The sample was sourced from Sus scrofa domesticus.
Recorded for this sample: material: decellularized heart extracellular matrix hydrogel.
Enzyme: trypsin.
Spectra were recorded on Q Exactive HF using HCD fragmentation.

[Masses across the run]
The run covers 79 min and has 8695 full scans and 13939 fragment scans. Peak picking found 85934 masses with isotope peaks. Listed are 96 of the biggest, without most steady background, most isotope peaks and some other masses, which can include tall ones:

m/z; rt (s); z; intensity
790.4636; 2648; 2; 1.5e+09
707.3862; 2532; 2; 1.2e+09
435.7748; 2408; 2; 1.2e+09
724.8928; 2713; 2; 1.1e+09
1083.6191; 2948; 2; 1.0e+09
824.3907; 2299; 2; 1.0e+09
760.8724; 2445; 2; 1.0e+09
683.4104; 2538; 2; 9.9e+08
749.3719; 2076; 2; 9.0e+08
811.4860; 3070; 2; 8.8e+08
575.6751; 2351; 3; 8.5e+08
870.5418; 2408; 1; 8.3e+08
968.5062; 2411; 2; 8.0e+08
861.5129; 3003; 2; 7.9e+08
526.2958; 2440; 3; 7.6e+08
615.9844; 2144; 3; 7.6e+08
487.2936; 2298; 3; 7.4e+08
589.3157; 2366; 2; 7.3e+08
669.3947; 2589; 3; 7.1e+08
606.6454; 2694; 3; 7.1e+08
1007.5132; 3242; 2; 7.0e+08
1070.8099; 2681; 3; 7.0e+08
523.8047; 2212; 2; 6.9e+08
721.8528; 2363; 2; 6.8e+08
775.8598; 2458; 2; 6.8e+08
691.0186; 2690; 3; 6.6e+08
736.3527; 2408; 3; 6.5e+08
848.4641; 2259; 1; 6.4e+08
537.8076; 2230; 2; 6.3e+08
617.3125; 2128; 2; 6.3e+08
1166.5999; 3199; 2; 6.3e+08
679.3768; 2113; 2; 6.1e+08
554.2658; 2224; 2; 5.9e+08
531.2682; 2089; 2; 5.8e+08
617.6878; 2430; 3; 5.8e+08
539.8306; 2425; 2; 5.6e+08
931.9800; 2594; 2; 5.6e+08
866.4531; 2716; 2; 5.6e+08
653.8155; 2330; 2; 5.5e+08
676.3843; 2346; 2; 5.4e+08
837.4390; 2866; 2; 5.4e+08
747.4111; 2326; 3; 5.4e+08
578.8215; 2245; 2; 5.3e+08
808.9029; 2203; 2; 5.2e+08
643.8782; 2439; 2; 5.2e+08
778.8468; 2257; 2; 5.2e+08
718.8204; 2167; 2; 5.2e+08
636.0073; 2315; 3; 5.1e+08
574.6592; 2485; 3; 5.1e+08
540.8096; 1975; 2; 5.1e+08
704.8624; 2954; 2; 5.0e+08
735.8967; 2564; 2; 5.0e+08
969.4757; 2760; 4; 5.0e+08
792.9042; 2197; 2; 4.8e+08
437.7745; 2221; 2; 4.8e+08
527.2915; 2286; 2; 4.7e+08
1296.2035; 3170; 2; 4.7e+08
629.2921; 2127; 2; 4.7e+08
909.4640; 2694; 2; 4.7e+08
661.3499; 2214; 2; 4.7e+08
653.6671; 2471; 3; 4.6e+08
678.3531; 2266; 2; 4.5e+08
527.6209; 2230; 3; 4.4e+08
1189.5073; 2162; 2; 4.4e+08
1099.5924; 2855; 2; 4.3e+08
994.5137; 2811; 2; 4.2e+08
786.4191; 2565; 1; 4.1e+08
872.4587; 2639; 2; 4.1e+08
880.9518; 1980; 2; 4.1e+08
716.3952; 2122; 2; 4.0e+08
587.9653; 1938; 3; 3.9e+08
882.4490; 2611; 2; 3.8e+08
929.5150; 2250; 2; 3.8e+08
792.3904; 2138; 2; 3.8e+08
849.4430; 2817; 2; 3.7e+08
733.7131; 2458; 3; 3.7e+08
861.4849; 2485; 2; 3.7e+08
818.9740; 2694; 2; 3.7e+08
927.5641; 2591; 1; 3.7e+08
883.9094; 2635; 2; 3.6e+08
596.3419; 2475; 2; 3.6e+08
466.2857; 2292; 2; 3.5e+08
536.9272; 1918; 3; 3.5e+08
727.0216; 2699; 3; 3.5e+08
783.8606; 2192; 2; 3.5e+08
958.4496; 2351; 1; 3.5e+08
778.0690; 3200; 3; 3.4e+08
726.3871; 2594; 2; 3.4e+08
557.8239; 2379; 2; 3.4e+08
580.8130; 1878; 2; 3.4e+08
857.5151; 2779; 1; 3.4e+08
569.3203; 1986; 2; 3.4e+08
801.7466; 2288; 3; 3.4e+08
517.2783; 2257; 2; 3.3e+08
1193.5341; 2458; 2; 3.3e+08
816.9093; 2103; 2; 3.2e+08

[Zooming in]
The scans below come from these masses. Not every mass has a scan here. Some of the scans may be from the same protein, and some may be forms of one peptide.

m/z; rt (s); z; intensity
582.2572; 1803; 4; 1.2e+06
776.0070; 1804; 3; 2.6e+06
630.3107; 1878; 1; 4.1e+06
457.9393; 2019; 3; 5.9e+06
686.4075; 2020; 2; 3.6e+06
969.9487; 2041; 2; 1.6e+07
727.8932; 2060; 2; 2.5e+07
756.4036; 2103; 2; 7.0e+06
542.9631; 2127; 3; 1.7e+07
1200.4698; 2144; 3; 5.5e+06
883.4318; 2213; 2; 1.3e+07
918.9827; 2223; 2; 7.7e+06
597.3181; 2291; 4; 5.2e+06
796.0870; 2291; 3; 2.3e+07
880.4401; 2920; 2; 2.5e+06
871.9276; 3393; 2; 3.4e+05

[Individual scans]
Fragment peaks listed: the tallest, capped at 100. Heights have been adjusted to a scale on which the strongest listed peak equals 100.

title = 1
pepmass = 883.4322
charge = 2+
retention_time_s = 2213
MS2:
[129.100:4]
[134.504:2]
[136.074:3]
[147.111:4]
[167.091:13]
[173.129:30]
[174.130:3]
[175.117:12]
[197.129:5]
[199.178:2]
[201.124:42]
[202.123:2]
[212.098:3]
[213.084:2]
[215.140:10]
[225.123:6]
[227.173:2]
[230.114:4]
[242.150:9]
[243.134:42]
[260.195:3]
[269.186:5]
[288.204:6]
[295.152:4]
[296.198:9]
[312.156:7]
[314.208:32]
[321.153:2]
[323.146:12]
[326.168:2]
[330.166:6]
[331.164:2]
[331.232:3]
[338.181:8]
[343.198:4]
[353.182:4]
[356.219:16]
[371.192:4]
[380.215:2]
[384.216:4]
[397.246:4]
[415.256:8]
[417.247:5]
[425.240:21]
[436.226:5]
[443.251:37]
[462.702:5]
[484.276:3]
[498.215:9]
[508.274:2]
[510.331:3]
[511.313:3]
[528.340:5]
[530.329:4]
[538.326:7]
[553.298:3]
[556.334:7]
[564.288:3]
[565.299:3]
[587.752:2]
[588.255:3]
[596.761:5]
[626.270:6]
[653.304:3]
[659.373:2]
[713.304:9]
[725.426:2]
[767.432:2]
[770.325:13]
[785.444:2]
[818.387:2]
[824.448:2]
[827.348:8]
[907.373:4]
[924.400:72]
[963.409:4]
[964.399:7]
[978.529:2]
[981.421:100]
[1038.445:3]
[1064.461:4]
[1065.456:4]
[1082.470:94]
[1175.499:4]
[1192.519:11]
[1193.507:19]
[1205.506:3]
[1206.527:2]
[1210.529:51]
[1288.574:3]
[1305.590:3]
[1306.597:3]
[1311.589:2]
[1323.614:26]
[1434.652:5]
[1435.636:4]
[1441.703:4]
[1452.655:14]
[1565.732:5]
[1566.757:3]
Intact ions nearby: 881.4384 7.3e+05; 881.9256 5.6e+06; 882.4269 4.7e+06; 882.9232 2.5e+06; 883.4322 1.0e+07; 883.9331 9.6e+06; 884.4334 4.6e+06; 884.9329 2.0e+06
Peptide: SILELQTGPGGSQC(cam)YR 0.99
Fragment assignments: 136.07 (imm(Y)), 173.13 (a(2)), 175.12 (y(1)), 201.12 (b(2)), 215.14 (internal LE-CO), 225.12 (internal LE-H2O), 230.11 (internal QT), 242.15 (internal LQ), 243.13 (internal LE), 296.20 (b(3)-H2O), 314.21 (b(3)), 321.15 (y(2)-NH3), 338.18 (y(2)), 343.20 (internal LQT), 353.18 (internal ELQ-H2O), 356.22 (internal ILE), 371.19 (internal ELQ), 415.26 (a(4)), 425.24 (b(4)-H2O), 443.25 (b(4)), 462.70 (y(8)(2+)), 484.28 (internal LELQ), 498.22 (y(3)), 528.34 (a(5)), 538.33 (b(5)-H2O), 556.33 (b(5)), 596.76 (y(11)-H2O(2+)), 626.27 (y(4)), 653.30 (y(12)-H2O(2+)), 713.30 (y(5)), 767.43 (b(7)-H2O), 770.33 (y(6)), 785.44 (b(7)), 824.45 (b(8)-H2O), 827.35 (y(7)), 907.37 (y(8)-NH3), 924.40 (y(8)), 963.41 (y(9)-H2O), 964.40 (y(9)-NH3), 978.53 (b(10)-H2O), 981.42 (y(9)), 1064.46 (y(10)-H2O), 1065.46 (y(10)-H2O 13C), 1082.47 (y(10)), 1192.52 (y(11)-H2O), 1193.51 (y(11)-NH3), 1210.53 (y(11)), 1306.60 (y(12)-NH3), 1323.61 (y(12)), 1434.65 (y(13)-H2O), 1435.64 (y(13)-NH3), 1452.66 (y(13)), 1565.73 (y(14))

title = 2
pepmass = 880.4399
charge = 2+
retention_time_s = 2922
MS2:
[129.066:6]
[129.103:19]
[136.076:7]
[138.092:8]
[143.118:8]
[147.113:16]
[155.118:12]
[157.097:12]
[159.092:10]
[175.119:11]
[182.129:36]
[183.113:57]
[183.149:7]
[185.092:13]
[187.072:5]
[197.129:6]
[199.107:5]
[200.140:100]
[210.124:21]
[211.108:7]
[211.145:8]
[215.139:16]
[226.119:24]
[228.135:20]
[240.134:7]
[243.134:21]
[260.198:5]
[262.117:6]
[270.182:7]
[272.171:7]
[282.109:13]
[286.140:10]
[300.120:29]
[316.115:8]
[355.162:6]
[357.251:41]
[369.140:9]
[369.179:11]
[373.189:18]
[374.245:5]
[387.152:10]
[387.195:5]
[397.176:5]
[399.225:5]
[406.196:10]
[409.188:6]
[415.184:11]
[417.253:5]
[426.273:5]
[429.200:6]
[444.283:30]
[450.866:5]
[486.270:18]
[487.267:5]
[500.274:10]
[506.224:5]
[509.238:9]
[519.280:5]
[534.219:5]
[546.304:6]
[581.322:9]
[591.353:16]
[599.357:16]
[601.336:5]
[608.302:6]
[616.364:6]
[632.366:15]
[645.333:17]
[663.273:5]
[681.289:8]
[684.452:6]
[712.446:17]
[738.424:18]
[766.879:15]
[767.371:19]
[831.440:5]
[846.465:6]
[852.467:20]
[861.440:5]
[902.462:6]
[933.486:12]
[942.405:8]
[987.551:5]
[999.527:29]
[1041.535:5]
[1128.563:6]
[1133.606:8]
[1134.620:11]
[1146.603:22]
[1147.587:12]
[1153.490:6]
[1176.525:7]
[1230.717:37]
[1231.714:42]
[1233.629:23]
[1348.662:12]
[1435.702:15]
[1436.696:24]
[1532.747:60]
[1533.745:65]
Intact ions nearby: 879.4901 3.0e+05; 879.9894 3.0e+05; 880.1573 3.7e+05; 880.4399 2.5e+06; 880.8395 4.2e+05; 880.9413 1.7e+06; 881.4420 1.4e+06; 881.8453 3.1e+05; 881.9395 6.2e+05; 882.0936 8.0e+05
Peptide: QVPSDSFFNFFSPLK 0.99
Fragment assignments: 129.10 (y(1)-H2O), 147.11 (y(1)), 200.14 (a(2)), 210.12 (b(2)-H2O), 211.11 (b(2)-NH3), 228.14 (b(2)), 260.20 (y(2)), 282.11 (internal PSD-H2O), 300.12 (internal PSD), 357.25 (y(3)), 387.15 (internal PSDS), 409.19 (internal FFN), 426.27 (y(4)-H2O), 444.28 (y(4)), 500.27 (y(8)(2+)), 509.24 (b(5)-H2O), 534.22 (internal PSDSF), 591.35 (y(5)), 681.29 (internal PSDSFF), 738.42 (y(6)), 766.88 (y(13)(2+)), 852.47 (y(7)), 999.53 (y(8)), 1146.60 (y(9)), 1233.63 (y(10)), 1348.66 (y(11)), 1435.70 (y(12)), 1436.70 (y(12) 13C), 1532.75 (y(13)), 1533.75 (y(13) 13C)

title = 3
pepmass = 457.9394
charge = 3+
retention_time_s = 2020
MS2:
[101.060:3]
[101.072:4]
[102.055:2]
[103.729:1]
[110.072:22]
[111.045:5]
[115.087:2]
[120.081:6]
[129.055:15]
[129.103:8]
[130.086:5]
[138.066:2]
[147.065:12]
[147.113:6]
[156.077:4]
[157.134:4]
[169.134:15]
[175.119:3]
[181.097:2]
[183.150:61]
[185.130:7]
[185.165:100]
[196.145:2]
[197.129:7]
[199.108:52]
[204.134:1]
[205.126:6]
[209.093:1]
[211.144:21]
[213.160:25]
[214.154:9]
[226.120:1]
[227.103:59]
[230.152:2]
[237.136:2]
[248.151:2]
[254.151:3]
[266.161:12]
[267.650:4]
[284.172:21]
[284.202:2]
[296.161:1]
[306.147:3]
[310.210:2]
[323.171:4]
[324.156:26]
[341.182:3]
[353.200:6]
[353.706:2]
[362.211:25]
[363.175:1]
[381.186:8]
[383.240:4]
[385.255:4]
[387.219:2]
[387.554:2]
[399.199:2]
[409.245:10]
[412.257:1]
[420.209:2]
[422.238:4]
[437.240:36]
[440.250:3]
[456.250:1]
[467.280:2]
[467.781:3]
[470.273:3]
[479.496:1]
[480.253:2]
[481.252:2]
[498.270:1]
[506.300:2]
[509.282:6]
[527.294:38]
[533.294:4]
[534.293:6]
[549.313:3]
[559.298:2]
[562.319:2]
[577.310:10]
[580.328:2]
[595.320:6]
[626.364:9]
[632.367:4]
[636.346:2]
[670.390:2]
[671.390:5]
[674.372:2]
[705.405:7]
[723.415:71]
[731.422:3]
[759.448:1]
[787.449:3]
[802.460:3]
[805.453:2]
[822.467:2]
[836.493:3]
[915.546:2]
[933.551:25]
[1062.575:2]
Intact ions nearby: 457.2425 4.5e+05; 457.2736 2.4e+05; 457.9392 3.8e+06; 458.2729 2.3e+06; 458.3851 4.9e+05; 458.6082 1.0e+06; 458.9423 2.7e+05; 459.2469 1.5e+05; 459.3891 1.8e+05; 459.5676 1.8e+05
Peptide: VIPEPIPVGSVHK 0.99
Fragment assignments: 102.06 (imm(E)), 110.07 (imm(H)), 129.10 (y(1)-H2O), 130.09 (y(1)-NH3), 147.11 (y(1)), 169.13 (internal PV-CO), 183.15 (internal IP-CO), 185.17 (a(2)), 197.13 (internal PV), 199.11 (internal PE-CO), 209.09 (internal PE-H2O), 211.14 (internal IP), 213.16 (b(2)), 227.10 (internal PE), 237.14 (internal VH), 254.15 (internal PVG), 266.16 (y(2)-H2O), 284.17 (y(2)), 306.15 (internal PEP-H2O), 310.21 (b(3)), 324.16 (internal PEP), 341.18 (internal PVGS), 362.21 (y(7)(2+)), 381.19 (internal GSVH), 383.24 (y(3)), 387.22 (y(11)(3+)), 387.55 (y(11)(3+) 13C), 437.24 (internal IPEP), 440.25 (internal PVGSV), 467.28 (y(9)(2+)), 470.27 (y(4)), 509.28 (y(5)-H2O), 527.29 (y(5)), 534.29 (internal PEPIP), 577.31 (internal PVGSVH), 580.33 (y(11)(2+)), 626.36 (y(6)), 705.41 (y(7)-H2O), 723.42 (y(7)), 836.49 (y(8)), 915.55 (y(9)-H2O), 933.55 (y(9))

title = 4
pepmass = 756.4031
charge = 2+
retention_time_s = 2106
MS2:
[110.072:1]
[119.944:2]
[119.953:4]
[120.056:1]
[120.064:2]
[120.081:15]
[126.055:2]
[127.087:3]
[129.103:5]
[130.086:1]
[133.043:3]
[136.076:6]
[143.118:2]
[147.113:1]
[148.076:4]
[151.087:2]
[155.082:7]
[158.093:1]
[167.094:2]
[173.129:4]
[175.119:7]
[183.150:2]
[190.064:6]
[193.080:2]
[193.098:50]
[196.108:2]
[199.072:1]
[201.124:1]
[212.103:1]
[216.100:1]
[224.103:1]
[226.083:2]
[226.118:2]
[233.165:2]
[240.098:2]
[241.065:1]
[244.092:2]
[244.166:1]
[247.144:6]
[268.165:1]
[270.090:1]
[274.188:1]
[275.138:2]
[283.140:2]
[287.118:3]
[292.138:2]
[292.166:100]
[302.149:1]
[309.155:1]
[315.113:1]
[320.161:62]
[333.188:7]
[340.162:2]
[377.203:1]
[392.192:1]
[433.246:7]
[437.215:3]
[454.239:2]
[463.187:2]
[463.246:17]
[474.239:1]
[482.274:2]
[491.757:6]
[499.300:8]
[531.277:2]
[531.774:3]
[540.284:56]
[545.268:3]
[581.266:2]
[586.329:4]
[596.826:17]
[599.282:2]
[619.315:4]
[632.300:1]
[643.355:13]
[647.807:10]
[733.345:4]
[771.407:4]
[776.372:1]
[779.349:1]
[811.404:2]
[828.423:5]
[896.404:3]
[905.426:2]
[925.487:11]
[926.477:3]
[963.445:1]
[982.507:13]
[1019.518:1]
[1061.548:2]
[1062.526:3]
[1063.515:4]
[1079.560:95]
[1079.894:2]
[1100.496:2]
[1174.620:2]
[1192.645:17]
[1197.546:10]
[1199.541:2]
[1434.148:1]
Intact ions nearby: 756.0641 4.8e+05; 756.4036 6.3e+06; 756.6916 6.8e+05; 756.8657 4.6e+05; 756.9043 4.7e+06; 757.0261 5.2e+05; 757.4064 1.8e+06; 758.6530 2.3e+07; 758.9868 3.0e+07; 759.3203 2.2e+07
Peptide: (cam)-YVLPGPGQGSPQVR 0.60
Fragment assignments: 127.09 (internal PG-CO), 136.08 (imm(Y)), 155.08 (internal PG), 158.09 (y(1)-NH3), 175.12 (y(1)), 193.10 (a(1)), 212.10 (internal GPG), 226.12 (internal PQ), 268.17 (internal LPG), 274.19 (y(2)), 283.14 (internal PGQ), 292.17 (a(2)), 302.15 (b(2)-H2O), 309.16 (internal PGPG), 320.16 (b(2)), 340.16 (internal GPGQ), 377.20 (y(7)-H2O(2+)), 433.25 (b(3)), 437.22 (internal PGPGQ), 454.24 (y(9)-H2O(2+)), 463.25 (y(9)(2+)), 482.27 (y(4)-NH3), 491.76 (y(10)(2+)), 499.30 (y(4)), 531.28 (y(11)-H2O(2+)), 531.77 (y(11)-NH3(2+)), 540.28 (y(11)(2+)), 586.33 (y(5)), 596.83 (y(12)(2+)), 643.36 (y(6)), 771.41 (y(7)), 811.40 (y(8)-NH3), 925.49 (y(9)), 926.48 (b(9)), 982.51 (y(10)), 1061.55 (y(11)-H2O), 1062.53 (y(11)-NH3), 1079.56 (y(11)), 1192.65 (y(12))

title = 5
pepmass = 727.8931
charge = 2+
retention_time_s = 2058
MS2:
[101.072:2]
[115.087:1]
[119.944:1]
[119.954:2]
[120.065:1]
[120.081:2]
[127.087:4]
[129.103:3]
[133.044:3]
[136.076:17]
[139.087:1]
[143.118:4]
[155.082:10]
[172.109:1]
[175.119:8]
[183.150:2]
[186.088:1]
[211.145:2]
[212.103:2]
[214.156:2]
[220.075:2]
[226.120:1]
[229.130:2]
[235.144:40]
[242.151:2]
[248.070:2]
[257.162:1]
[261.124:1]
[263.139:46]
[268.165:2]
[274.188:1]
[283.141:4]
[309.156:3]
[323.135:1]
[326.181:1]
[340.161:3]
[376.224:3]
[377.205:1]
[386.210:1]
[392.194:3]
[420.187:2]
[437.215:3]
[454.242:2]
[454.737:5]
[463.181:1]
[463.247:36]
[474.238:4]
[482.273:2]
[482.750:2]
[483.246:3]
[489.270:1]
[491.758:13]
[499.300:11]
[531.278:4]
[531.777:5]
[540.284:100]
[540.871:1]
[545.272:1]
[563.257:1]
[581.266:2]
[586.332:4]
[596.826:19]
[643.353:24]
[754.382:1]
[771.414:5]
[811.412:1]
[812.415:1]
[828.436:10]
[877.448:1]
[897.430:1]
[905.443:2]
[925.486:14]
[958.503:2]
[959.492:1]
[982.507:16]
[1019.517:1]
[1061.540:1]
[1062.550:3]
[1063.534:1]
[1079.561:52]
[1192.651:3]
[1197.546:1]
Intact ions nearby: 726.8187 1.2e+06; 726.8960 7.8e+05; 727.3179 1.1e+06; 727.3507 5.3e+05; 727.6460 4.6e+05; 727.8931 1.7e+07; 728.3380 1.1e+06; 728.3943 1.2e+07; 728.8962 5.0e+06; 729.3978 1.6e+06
Peptide: YVLPGPGQGSPQVR 0.99
Fragment assignments: 101.07 (imm(Q)), 127.09 (internal PG-CO), 136.08 (imm(Y)), 155.08 (internal PG), 175.12 (y(1)), 183.15 (internal LP-CO), 186.09 (internal GQ), 211.15 (internal LP), 212.10 (internal GPG), 226.12 (internal PQ), 235.14 (a(2)), 257.16 (y(2)-NH3), 263.14 (b(2)), 268.17 (internal LPG), 274.19 (y(2)), 283.14 (internal PGQ), 309.16 (internal PGPG), 340.16 (internal GPGQ), 376.22 (b(3)), 377.21 (y(7)-H2O(2+)), 386.21 (y(7)(2+)), 437.22 (internal PGPGQ), 454.24 (y(9)-H2O(2+)), 454.74 (y(9)-NH3(2+)), 463.25 (y(9)(2+)), 482.27 (y(4)-NH3), 482.75 (y(10)-H2O(2+)), 483.25 (y(10)-NH3(2+)), 491.76 (y(10)(2+)), 499.30 (y(4)), 531.28 (y(11)-H2O(2+)), 531.78 (y(11)-H2O(2+) 13C), 540.28 (y(11)(2+)), 586.33 (y(5)), 596.83 (y(12)(2+)), 643.35 (y(6)), 754.38 (y(7)-NH3), 771.41 (y(7)), 811.41 (y(8)-NH3), 828.44 (y(8)), 925.49 (y(9)), 982.51 (y(10)), 1079.56 (y(11)), 1192.65 (y(12))

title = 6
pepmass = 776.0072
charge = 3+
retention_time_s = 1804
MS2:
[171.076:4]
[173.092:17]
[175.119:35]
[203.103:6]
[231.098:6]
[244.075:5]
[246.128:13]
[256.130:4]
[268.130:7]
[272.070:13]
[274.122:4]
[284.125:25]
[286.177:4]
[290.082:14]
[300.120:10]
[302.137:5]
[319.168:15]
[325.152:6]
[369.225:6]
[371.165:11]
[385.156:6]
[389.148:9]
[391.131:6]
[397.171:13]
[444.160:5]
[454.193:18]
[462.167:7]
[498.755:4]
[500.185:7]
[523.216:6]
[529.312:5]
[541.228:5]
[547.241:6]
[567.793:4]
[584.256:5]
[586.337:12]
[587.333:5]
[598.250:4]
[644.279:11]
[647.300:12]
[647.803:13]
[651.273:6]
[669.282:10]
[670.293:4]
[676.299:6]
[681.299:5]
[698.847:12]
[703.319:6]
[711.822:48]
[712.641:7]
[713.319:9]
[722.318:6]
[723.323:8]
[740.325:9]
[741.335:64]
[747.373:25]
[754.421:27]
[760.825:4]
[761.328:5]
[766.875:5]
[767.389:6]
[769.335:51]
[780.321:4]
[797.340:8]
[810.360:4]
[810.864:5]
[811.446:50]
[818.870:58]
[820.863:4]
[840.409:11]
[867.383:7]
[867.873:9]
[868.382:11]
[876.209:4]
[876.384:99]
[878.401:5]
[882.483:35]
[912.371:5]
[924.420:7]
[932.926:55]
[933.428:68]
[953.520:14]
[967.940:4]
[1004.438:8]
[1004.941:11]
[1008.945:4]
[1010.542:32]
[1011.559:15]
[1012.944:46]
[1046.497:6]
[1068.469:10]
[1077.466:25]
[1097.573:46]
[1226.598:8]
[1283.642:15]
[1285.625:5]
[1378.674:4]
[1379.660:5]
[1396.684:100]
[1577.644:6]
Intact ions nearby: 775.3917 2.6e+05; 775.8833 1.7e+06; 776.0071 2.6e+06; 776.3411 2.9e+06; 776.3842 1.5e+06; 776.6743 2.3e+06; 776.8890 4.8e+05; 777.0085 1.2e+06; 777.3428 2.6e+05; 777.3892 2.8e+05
Peptide: ATEC(cam)LDVDEC(cam)HRVPPPC(cam)DR 0.99
Fragment assignments: 173.09 (b(2)), 175.12 (y(1)), 203.10 (internal TE-CO), 231.10 (internal TE), 272.07 (internal EC(cam)-H2O), 274.12 (y(4)(2+)), 284.13 (b(3)-H2O), 290.08 (internal EC(cam)), 302.14 (b(3)), 389.15 (internal C(cam)LD), 391.13 (internal TEC(cam)), 444.16 (b(4)-H2O), 462.17 (b(4)), 498.76 (y(8)(2+)), 644.28 (y(5)), 647.30 (y(10)(2+)), 647.80 (y(10)(2+) 13C), 711.82 (y(11)(2+)), 723.32 (y(6)-H2O), 741.34 (y(6)), 760.83 (y(12)-NH3(2+)), 761.33 (y(12)-NH3(2+) 13C), 769.34 (y(12)(2+)), 810.36 (y(13)-NH3(2+)), 810.86 (y(13)-NH3(2+) 13C), 818.87 (y(13)(2+)), 840.41 (y(7)), 867.38 (y(14)-H2O(2+)), 867.87 (y(14)-NH3(2+)), 868.38 (y(14)-NH3(2+) 13C), 876.38 (y(14)(2+)), 924.42 (y(15)-NH3(2+)), 932.93 (y(15)(2+)), 933.43 (y(15)(2+) 13C), 1004.44 (y(16)-NH3(2+)), 1004.94 (y(16)-NH3(2+) 13C), 1012.94 (y(16)(2+)), 1068.47 (y(17)-H2O(2+)), 1077.47 (y(17)(2+))

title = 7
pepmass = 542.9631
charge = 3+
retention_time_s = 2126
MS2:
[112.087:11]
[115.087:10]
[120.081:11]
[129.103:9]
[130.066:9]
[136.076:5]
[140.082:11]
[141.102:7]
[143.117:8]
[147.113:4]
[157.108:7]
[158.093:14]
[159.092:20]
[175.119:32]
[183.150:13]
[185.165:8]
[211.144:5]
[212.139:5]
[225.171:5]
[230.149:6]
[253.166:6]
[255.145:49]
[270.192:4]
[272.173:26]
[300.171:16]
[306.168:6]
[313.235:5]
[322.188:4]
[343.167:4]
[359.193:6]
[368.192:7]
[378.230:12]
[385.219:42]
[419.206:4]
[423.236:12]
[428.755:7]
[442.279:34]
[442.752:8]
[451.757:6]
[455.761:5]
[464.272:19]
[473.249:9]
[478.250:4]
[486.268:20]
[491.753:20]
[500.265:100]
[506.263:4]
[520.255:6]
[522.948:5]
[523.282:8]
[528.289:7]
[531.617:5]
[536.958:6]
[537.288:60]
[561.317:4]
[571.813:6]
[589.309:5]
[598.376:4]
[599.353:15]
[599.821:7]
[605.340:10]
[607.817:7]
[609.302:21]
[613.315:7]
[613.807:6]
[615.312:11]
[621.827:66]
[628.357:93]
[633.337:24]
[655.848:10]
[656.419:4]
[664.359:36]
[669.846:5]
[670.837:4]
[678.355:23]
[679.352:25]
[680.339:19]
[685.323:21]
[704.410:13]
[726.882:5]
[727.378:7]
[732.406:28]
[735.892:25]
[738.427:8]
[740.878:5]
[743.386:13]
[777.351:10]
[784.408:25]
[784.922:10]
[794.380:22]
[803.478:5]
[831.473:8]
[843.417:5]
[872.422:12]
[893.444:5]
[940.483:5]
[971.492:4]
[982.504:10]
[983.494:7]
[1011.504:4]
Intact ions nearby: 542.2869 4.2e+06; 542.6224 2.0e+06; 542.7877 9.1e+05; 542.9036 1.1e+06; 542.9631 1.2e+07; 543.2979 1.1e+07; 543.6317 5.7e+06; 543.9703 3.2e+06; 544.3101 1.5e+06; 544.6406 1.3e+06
Peptide: RLDTLREDWGLPR 0.99
Fragment assignments: 112.09 (imm(R-NH3)), 157.11 (y(1)-H2O), 158.09 (y(1)-NH3), 159.09 (imm(W)), 175.12 (y(1)), 183.15 (internal LP-CO), 211.14 (internal LP), 253.17 (b(2)-NH3), 255.15 (y(2)-NH3), 270.19 (b(2)), 272.17 (y(2)), 306.17 (y(5)-NH3(2+)), 368.19 (b(3)-NH3), 378.23 (b(6)(2+)), 385.22 (b(3)), 442.28 (y(4)), 442.75 (b(7)(2+)), 486.27 (b(4)), 491.75 (b(8)-NH3(2+)), 500.27 (b(8)(2+)), 506.26 (y(8)-NH3(2+)), 536.96 (precursor-H2O(3+)), 537.29 (precursor-NH3(3+)), 599.35 (b(5)), 613.32 (y(10)-NH3(2+)), 628.36 (y(5)), 669.85 (b(11)-NH3(2+)), 670.84 (y(11)-NH3(2+)), 678.36 (b(11)(2+)), 679.35 (y(11)(2+)), 726.88 (b(12)(2+)), 727.38 (y(12)-NH3(2+)), 735.89 (y(12)(2+)), 738.43 (b(6)-NH3), 743.39 (y(6)), 872.42 (y(7)), 982.50 (b(8)-NH3), 1011.50 (y(8)-NH3)

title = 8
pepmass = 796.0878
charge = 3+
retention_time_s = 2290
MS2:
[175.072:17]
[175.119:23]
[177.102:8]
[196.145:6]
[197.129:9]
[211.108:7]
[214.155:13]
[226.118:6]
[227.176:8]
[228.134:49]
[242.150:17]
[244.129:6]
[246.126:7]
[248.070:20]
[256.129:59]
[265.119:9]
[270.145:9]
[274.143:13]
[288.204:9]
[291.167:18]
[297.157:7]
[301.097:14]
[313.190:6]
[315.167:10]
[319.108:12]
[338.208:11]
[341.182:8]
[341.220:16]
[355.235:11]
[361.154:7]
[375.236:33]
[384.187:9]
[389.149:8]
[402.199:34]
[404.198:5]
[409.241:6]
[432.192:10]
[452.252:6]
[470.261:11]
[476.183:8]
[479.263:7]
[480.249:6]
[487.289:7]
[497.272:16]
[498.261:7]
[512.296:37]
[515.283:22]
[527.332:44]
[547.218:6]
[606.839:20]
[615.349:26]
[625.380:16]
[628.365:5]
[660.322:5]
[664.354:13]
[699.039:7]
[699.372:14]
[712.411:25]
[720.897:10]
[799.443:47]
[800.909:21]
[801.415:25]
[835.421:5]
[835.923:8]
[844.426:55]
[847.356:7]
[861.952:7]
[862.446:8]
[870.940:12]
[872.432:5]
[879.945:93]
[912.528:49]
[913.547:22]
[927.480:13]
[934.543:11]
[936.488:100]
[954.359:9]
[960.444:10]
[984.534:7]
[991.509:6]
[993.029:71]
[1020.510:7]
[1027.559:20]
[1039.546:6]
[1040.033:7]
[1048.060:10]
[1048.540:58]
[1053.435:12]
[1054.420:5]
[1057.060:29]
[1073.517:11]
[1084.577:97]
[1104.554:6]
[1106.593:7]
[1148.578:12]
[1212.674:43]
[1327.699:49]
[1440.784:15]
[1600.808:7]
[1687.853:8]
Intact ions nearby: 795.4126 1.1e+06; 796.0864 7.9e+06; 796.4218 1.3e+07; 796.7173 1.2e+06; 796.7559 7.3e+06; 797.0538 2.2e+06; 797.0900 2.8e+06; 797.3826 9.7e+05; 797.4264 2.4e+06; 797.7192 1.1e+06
Peptide: SSVQLLASC(cam)IDKGDLSSLHSLR 0.99
Fragment assignments: 175.07 (b(2)), 175.12 (y(1)), 214.16 (internal QL-CO), 227.18 (internal LL), 228.13 (internal VQ), 242.15 (internal QL), 244.13 (internal DK), 248.07 (internal SC(cam)), 256.13 (b(3)-H2O), 274.14 (b(3)), 288.20 (y(2)), 297.16 (internal SVQ-H2O), 301.10 (internal ASC(cam)-H2O), 313.19 (y(5)(2+)), 315.17 (internal SVQ), 319.11 (internal ASC(cam)), 341.22 (internal VQL), 355.24 (internal QLL), 361.15 (internal SC(cam)I), 375.24 (y(3)), 384.19 (b(4)-H2O), 389.15 (internal C(cam)ID), 402.20 (b(4)), 432.19 (internal LASC(cam)), 476.18 (internal SC(cam)ID), 487.29 (a(5)), 497.27 (b(5)-H2O), 498.26 (b(5)-NH3), 512.30 (y(4)), 515.28 (b(5)), 606.84 (y(11)(2+)), 625.38 (y(5)), 628.37 (b(6)), 664.35 (y(12)(2+)), 712.41 (y(6)), 720.90 (y(13)(2+)), 799.44 (y(7)), 800.91 (y(14)(2+)), 801.42 (y(14)(2+) 13C), 835.42 (y(15)-H2O(2+)), 835.92 (y(15)-H2O(2+) 13C), 844.43 (y(15)(2+)), 870.94 (y(16)-H2O(2+)), 872.43 (b(17)-H2O(2+)), 879.95 (y(16)(2+)), 912.53 (y(8)), 927.48 (y(17)-H2O(2+)), 936.49 (y(17)(2+)), 993.03 (y(18)(2+)), 1027.56 (y(9)), 1048.06 (y(19)-H2O(2+)), 1048.54 (y(19)-NH3(2+)), 1057.06 (y(19)(2+)), 1084.58 (y(10)), 1106.59 (y(20)(2+)), 1212.67 (y(11)), 1327.70 (y(12)), 1440.78 (y(13)), 1600.81 (y(14)), 1687.85 (y(15))

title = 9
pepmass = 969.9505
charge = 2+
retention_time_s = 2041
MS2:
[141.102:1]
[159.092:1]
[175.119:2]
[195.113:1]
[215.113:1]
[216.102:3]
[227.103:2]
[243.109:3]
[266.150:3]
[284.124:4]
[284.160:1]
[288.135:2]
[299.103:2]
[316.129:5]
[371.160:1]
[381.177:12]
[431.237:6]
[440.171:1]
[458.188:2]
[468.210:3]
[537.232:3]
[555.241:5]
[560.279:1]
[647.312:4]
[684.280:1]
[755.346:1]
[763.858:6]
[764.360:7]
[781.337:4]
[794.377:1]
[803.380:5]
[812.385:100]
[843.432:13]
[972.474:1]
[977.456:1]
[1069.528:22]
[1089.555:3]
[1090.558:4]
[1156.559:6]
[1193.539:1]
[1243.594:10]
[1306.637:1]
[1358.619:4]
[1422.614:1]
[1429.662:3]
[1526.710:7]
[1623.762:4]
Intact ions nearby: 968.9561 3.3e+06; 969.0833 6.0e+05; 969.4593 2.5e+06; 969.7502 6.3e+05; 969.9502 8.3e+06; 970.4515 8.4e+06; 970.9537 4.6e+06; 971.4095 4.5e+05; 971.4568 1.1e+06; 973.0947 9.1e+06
Peptide: WEPPADSSPEPVSEGAQR 0.99
Fragment assignments: 159.09 (imm(W)), 175.12 (y(1)), 195.11 (internal PP), 227.10 (internal EP), 266.15 (internal PPA), 284.12 (internal PAD), 284.16 (internal PVS), 288.14 (a(2)), 316.13 (b(2)), 381.18 (internal PPAD), 431.24 (y(4)), 458.19 (internal PADSS), 468.21 (internal PPADS), 555.24 (internal PPADSS), 560.28 (y(5)), 647.31 (y(6)), 755.35 (y(15)-NH3(2+)), 763.86 (y(15)(2+)), 764.36 (y(15)(2+) 13C), 803.38 (y(16)-H2O(2+)), 812.39 (y(16)(2+)), 843.43 (y(8)), 972.47 (y(9)), 1069.53 (y(10)), 1156.56 (y(11)), 1243.59 (y(12)), 1358.62 (y(13)), 1429.66 (y(14)), 1526.71 (y(15)), 1623.76 (y(16))

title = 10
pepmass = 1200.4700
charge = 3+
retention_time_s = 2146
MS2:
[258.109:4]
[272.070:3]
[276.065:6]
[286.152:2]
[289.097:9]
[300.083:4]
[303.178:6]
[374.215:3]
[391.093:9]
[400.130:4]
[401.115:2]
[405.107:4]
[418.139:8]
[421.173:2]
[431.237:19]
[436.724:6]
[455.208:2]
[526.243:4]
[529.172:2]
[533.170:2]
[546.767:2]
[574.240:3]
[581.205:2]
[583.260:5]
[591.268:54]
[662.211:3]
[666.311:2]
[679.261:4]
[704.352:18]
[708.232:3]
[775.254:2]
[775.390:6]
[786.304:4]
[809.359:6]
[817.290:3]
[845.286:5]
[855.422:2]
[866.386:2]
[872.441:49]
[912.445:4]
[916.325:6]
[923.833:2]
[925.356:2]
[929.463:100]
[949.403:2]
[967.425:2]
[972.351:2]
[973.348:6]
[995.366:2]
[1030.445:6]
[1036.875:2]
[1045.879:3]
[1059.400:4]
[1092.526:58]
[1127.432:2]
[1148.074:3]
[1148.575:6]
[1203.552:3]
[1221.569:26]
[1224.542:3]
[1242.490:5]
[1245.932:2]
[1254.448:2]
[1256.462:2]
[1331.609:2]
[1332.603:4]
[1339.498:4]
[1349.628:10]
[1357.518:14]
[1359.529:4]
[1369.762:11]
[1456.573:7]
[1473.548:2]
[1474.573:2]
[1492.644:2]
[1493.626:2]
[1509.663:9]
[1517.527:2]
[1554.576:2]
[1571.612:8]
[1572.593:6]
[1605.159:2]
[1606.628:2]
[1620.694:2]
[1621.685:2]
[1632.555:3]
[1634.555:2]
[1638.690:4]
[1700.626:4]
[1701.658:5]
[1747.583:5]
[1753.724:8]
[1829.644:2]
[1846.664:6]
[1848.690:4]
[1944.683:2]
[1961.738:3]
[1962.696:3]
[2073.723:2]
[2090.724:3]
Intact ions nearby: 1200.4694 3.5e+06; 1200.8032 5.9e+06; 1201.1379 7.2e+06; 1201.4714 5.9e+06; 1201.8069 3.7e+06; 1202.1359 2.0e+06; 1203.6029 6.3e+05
Peptide: DC(cam)DPGYHAGPEGTC(cam)DDVDEC(cam)QEYGPAIC(cam)GAQR 0.99
Fragment assignments: 258.11 (internal QE), 276.07 (b(2)), 286.15 (y(2)-NH3), 289.10 (internal C(cam)Q), 303.18 (y(2)), 374.22 (y(3)), 391.09 (b(3)), 400.13 (internal EC(cam)Q-H2O), 405.11 (internal DEC(cam)), 418.14 (internal EC(cam)Q), 421.17 (internal QEY), 431.24 (y(4)), 436.72 (y(8)(2+)), 455.21 (internal PGYH), 526.24 (internal PGYHA), 533.17 (internal DEC(cam)Q), 546.77 (y(10)(2+)), 574.24 (y(5)-NH3), 581.21 (internal C(cam)QEY), 583.26 (internal PGYHAG), 591.27 (y(5)), 666.31 (y(12)-H2O(2+)), 679.26 (b(13)(2+)), 704.35 (y(6)), 708.23 (b(6)), 775.39 (y(7)), 817.29 (a(7)), 845.29 (b(7)), 855.42 (y(8)-NH3), 872.44 (y(8)), 912.45 (y(9)-NH3), 916.33 (b(8)), 923.83 (b(17)(2+)), 929.46 (y(9)), 972.35 (b(18)-H2O(2+)), 973.35 (b(9)), 1036.88 (b(19)-H2O(2+)), 1045.88 (b(19)(2+)), 1092.53 (y(10)), 1203.55 (y(11)-H2O), 1221.57 (y(11)), 1245.93 (b(22)-NH3(2+)), 1254.45 (b(22)(2+)), 1256.46 (b(12)), 1331.61 (y(12)-H2O), 1332.60 (y(12)-NH3), 1339.50 (b(13)-H2O), 1349.63 (y(12)), 1357.52 (b(13)), 1492.64 (y(13)-NH3), 1509.66 (y(13)), 1517.53 (b(14)), 1605.16 (y(29)(2+)), 1620.69 (y(14)-H2O), 1621.69 (y(14)-NH3), 1632.56 (b(15)), 1638.69 (y(14)), 1747.58 (b(16)), 1753.72 (y(15)), 1846.66 (b(17)), 2090.72 (b(19))

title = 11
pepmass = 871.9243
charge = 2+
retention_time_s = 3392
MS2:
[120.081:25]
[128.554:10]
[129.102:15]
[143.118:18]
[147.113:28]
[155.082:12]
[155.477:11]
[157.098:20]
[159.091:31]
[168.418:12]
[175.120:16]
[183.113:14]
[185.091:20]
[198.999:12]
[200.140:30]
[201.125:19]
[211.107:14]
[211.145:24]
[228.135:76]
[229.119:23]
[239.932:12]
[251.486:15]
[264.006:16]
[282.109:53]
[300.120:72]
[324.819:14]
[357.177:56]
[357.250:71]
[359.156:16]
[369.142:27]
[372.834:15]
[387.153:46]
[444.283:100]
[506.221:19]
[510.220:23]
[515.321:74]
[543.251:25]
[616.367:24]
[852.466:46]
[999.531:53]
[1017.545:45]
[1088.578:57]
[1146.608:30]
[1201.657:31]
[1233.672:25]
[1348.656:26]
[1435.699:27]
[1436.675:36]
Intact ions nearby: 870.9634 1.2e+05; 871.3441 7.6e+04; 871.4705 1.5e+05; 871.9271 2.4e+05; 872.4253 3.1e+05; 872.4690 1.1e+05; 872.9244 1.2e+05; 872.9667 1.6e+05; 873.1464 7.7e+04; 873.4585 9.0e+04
Relative to scan 2, this peptide measures about 17.03 Da lighter. Recurring here: scan 2's y(1), y(3), y(4), y(7), y(8), y(9), y(11) and y(12). Moved by the same mass: that scan's b(2) to 211.11.
Peptide: (pyro)-QVPSDSFFNFFSPLK 0.99
Fragment assignments: 120.08 (imm(F)), 129.10 (y(1)-H2O), 147.11 (y(1)), 183.11 (a(2)), 211.11 (b(2)), 282.11 (internal PSD-H2O), 300.12 (internal PSD), 357.25 (y(3)), 387.15 (internal PSDS), 444.28 (y(4)), 510.22 (b(5)), 852.47 (y(7)), 999.53 (y(8)), 1146.61 (y(9)), 1348.66 (y(11)), 1435.70 (y(12))
Likely co-fragmented peptide: NLEWIAGGTWTPSALK (2+, m/z 872.46): 228.14 (b(2)), 357.18 (b(3)), 515.32 (y(5)), 616.37 (y(6)), 1017.55 (y(10)), 1088.58 (y(11)), 1201.66 (y(12))

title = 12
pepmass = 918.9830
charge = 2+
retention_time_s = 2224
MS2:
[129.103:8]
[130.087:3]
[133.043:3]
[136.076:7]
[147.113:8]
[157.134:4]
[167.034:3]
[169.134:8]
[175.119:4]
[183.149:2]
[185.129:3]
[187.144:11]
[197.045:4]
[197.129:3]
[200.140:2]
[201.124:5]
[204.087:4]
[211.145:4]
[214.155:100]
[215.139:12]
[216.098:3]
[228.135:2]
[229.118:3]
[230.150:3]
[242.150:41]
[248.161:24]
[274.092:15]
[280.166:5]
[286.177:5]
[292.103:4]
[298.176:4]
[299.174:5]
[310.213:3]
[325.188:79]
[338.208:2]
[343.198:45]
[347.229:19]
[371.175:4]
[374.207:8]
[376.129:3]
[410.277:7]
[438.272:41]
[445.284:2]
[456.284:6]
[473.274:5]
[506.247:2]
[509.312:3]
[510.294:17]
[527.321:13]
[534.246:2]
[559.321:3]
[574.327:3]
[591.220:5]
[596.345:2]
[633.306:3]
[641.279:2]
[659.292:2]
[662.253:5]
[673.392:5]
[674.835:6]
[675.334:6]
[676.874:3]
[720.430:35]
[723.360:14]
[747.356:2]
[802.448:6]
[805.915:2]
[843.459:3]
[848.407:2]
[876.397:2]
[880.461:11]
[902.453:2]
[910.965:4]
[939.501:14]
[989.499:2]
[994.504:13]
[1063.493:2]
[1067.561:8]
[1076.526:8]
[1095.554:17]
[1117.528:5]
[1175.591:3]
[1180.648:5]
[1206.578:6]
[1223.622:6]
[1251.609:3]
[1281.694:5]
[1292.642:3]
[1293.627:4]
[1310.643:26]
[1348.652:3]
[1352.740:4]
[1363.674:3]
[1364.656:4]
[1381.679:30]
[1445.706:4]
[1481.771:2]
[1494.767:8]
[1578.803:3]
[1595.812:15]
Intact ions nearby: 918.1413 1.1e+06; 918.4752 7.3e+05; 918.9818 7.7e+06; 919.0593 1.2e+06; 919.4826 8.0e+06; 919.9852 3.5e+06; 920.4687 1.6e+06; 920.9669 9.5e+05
Peptide: (cam)-AITIASQTNC(cam)PLYVTK 0.65
Fragment assignments: 129.10 (y(1)-H2O), 130.09 (y(1)-NH3), 133.04 (imm(C(cam))), 136.08 (imm(Y)), 147.11 (y(1)), 157.13 (internal IA-CO), 183.15 (internal PL-CO), 185.13 (internal IA), 187.14 (internal IT-CO), 197.13 (internal IT-H2O), 201.12 (internal VT), 211.15 (internal PL), 214.16 (a(2)), 215.14 (internal IT), 216.10 (internal SQ), 230.15 (y(2)-H2O), 242.15 (b(2)), 248.16 (y(2)), 286.18 (internal TIA), 325.19 (b(3)-H2O), 343.20 (b(3)), 347.23 (y(3)), 371.18 (internal C(cam)PL), 374.21 (internal PLY), 376.13 (internal TNC(cam)), 438.27 (b(4)-H2O), 456.28 (b(4)), 473.27 (internal PLYV), 509.31 (b(5)-H2O), 510.29 (y(4)), 527.32 (b(5)), 574.33 (internal PLYVT), 596.35 (b(6)-H2O), 720.43 (y(6)), 843.46 (b(8)), 880.46 (y(7)), 994.50 (y(8)), 1095.55 (y(9)), 1117.53 (b(10)), 1206.58 (y(10)-NH3), 1223.62 (y(10)), 1292.64 (y(11)-H2O), 1293.63 (y(11)-NH3), 1310.64 (y(11)), 1363.67 (y(12)-H2O), 1364.66 (y(12)-NH3), 1381.68 (y(12)), 1494.77 (y(13)), 1595.81 (y(14))

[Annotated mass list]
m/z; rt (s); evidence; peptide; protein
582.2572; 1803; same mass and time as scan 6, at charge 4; ATEC(cam)LDVDEC(cam)HRVPPPC(cam)DR; Latent-transforming growth factor beta-binding protein 4 (A0A480IJJ4)
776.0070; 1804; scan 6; ATEC(cam)LDVDEC(cam)HRVPPPC(cam)DR; Latent-transforming growth factor beta-binding protein 4 (A0A480IJJ4)
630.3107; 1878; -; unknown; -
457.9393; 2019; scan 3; VIPEPIPVGSVHK; XIRP1
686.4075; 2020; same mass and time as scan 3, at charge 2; VIPEPIPVGSVHK; XIRP1
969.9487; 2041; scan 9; WEPPADSSPEPVSEGAQR; XIRP1
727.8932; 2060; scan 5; YVLPGPGQGSPQVR; XIRP1
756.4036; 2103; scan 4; (cam)-YVLPGPGQGSPQVR (uncertain); XIRP1, if the peptide is right
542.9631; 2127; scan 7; RLDTLREDWGLPR; XIRP1
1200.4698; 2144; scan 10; DC(cam)DPGYHAGPEGTC(cam)DDVDEC(cam)QEYGPAIC(cam)GAQR; Latent-transforming growth factor beta-binding protein 4 (A0A480IJJ4)
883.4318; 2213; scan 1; SILELQTGPGGSQC(cam)YR; XIRP1
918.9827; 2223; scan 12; (cam)-AITIASQTNC(cam)PLYVTK (uncertain); Dihydropyrimidinase-related protein 3 (A0A480J4N5), if the peptide is right
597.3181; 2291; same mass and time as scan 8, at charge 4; SSVQLLASC(cam)IDKGDLSSLHSLR; XIRP1
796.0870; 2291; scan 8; SSVQLLASC(cam)IDKGDLSSLHSLR; XIRP1
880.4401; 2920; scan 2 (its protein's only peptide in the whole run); QVPSDSFFNFFSPLK; NAP1L4 (rests on one peptide)
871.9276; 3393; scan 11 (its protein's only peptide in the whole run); (pyro)-QVPSDSFFNFFSPLK; NAP1L4 (rests on one peptide)

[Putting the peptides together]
- Scans 1, 3, 5, 7, 8 and 9: 6 peptides of Xin actin binding repeat containing 1 (XIRP1, A0A8D1GT57). These scans cover residues 741-753, 831-844, 950-989, 1664-1676 and 1766-1781 of its 1861 residues. Scan 4 may belong here too.
- Scans 6 and 10: 2 peptides of Latent-transforming growth factor beta-binding protein 4 (A0A480IJJ4). These scans cover residues 632-650 and 997-1028 of its 1631 residues.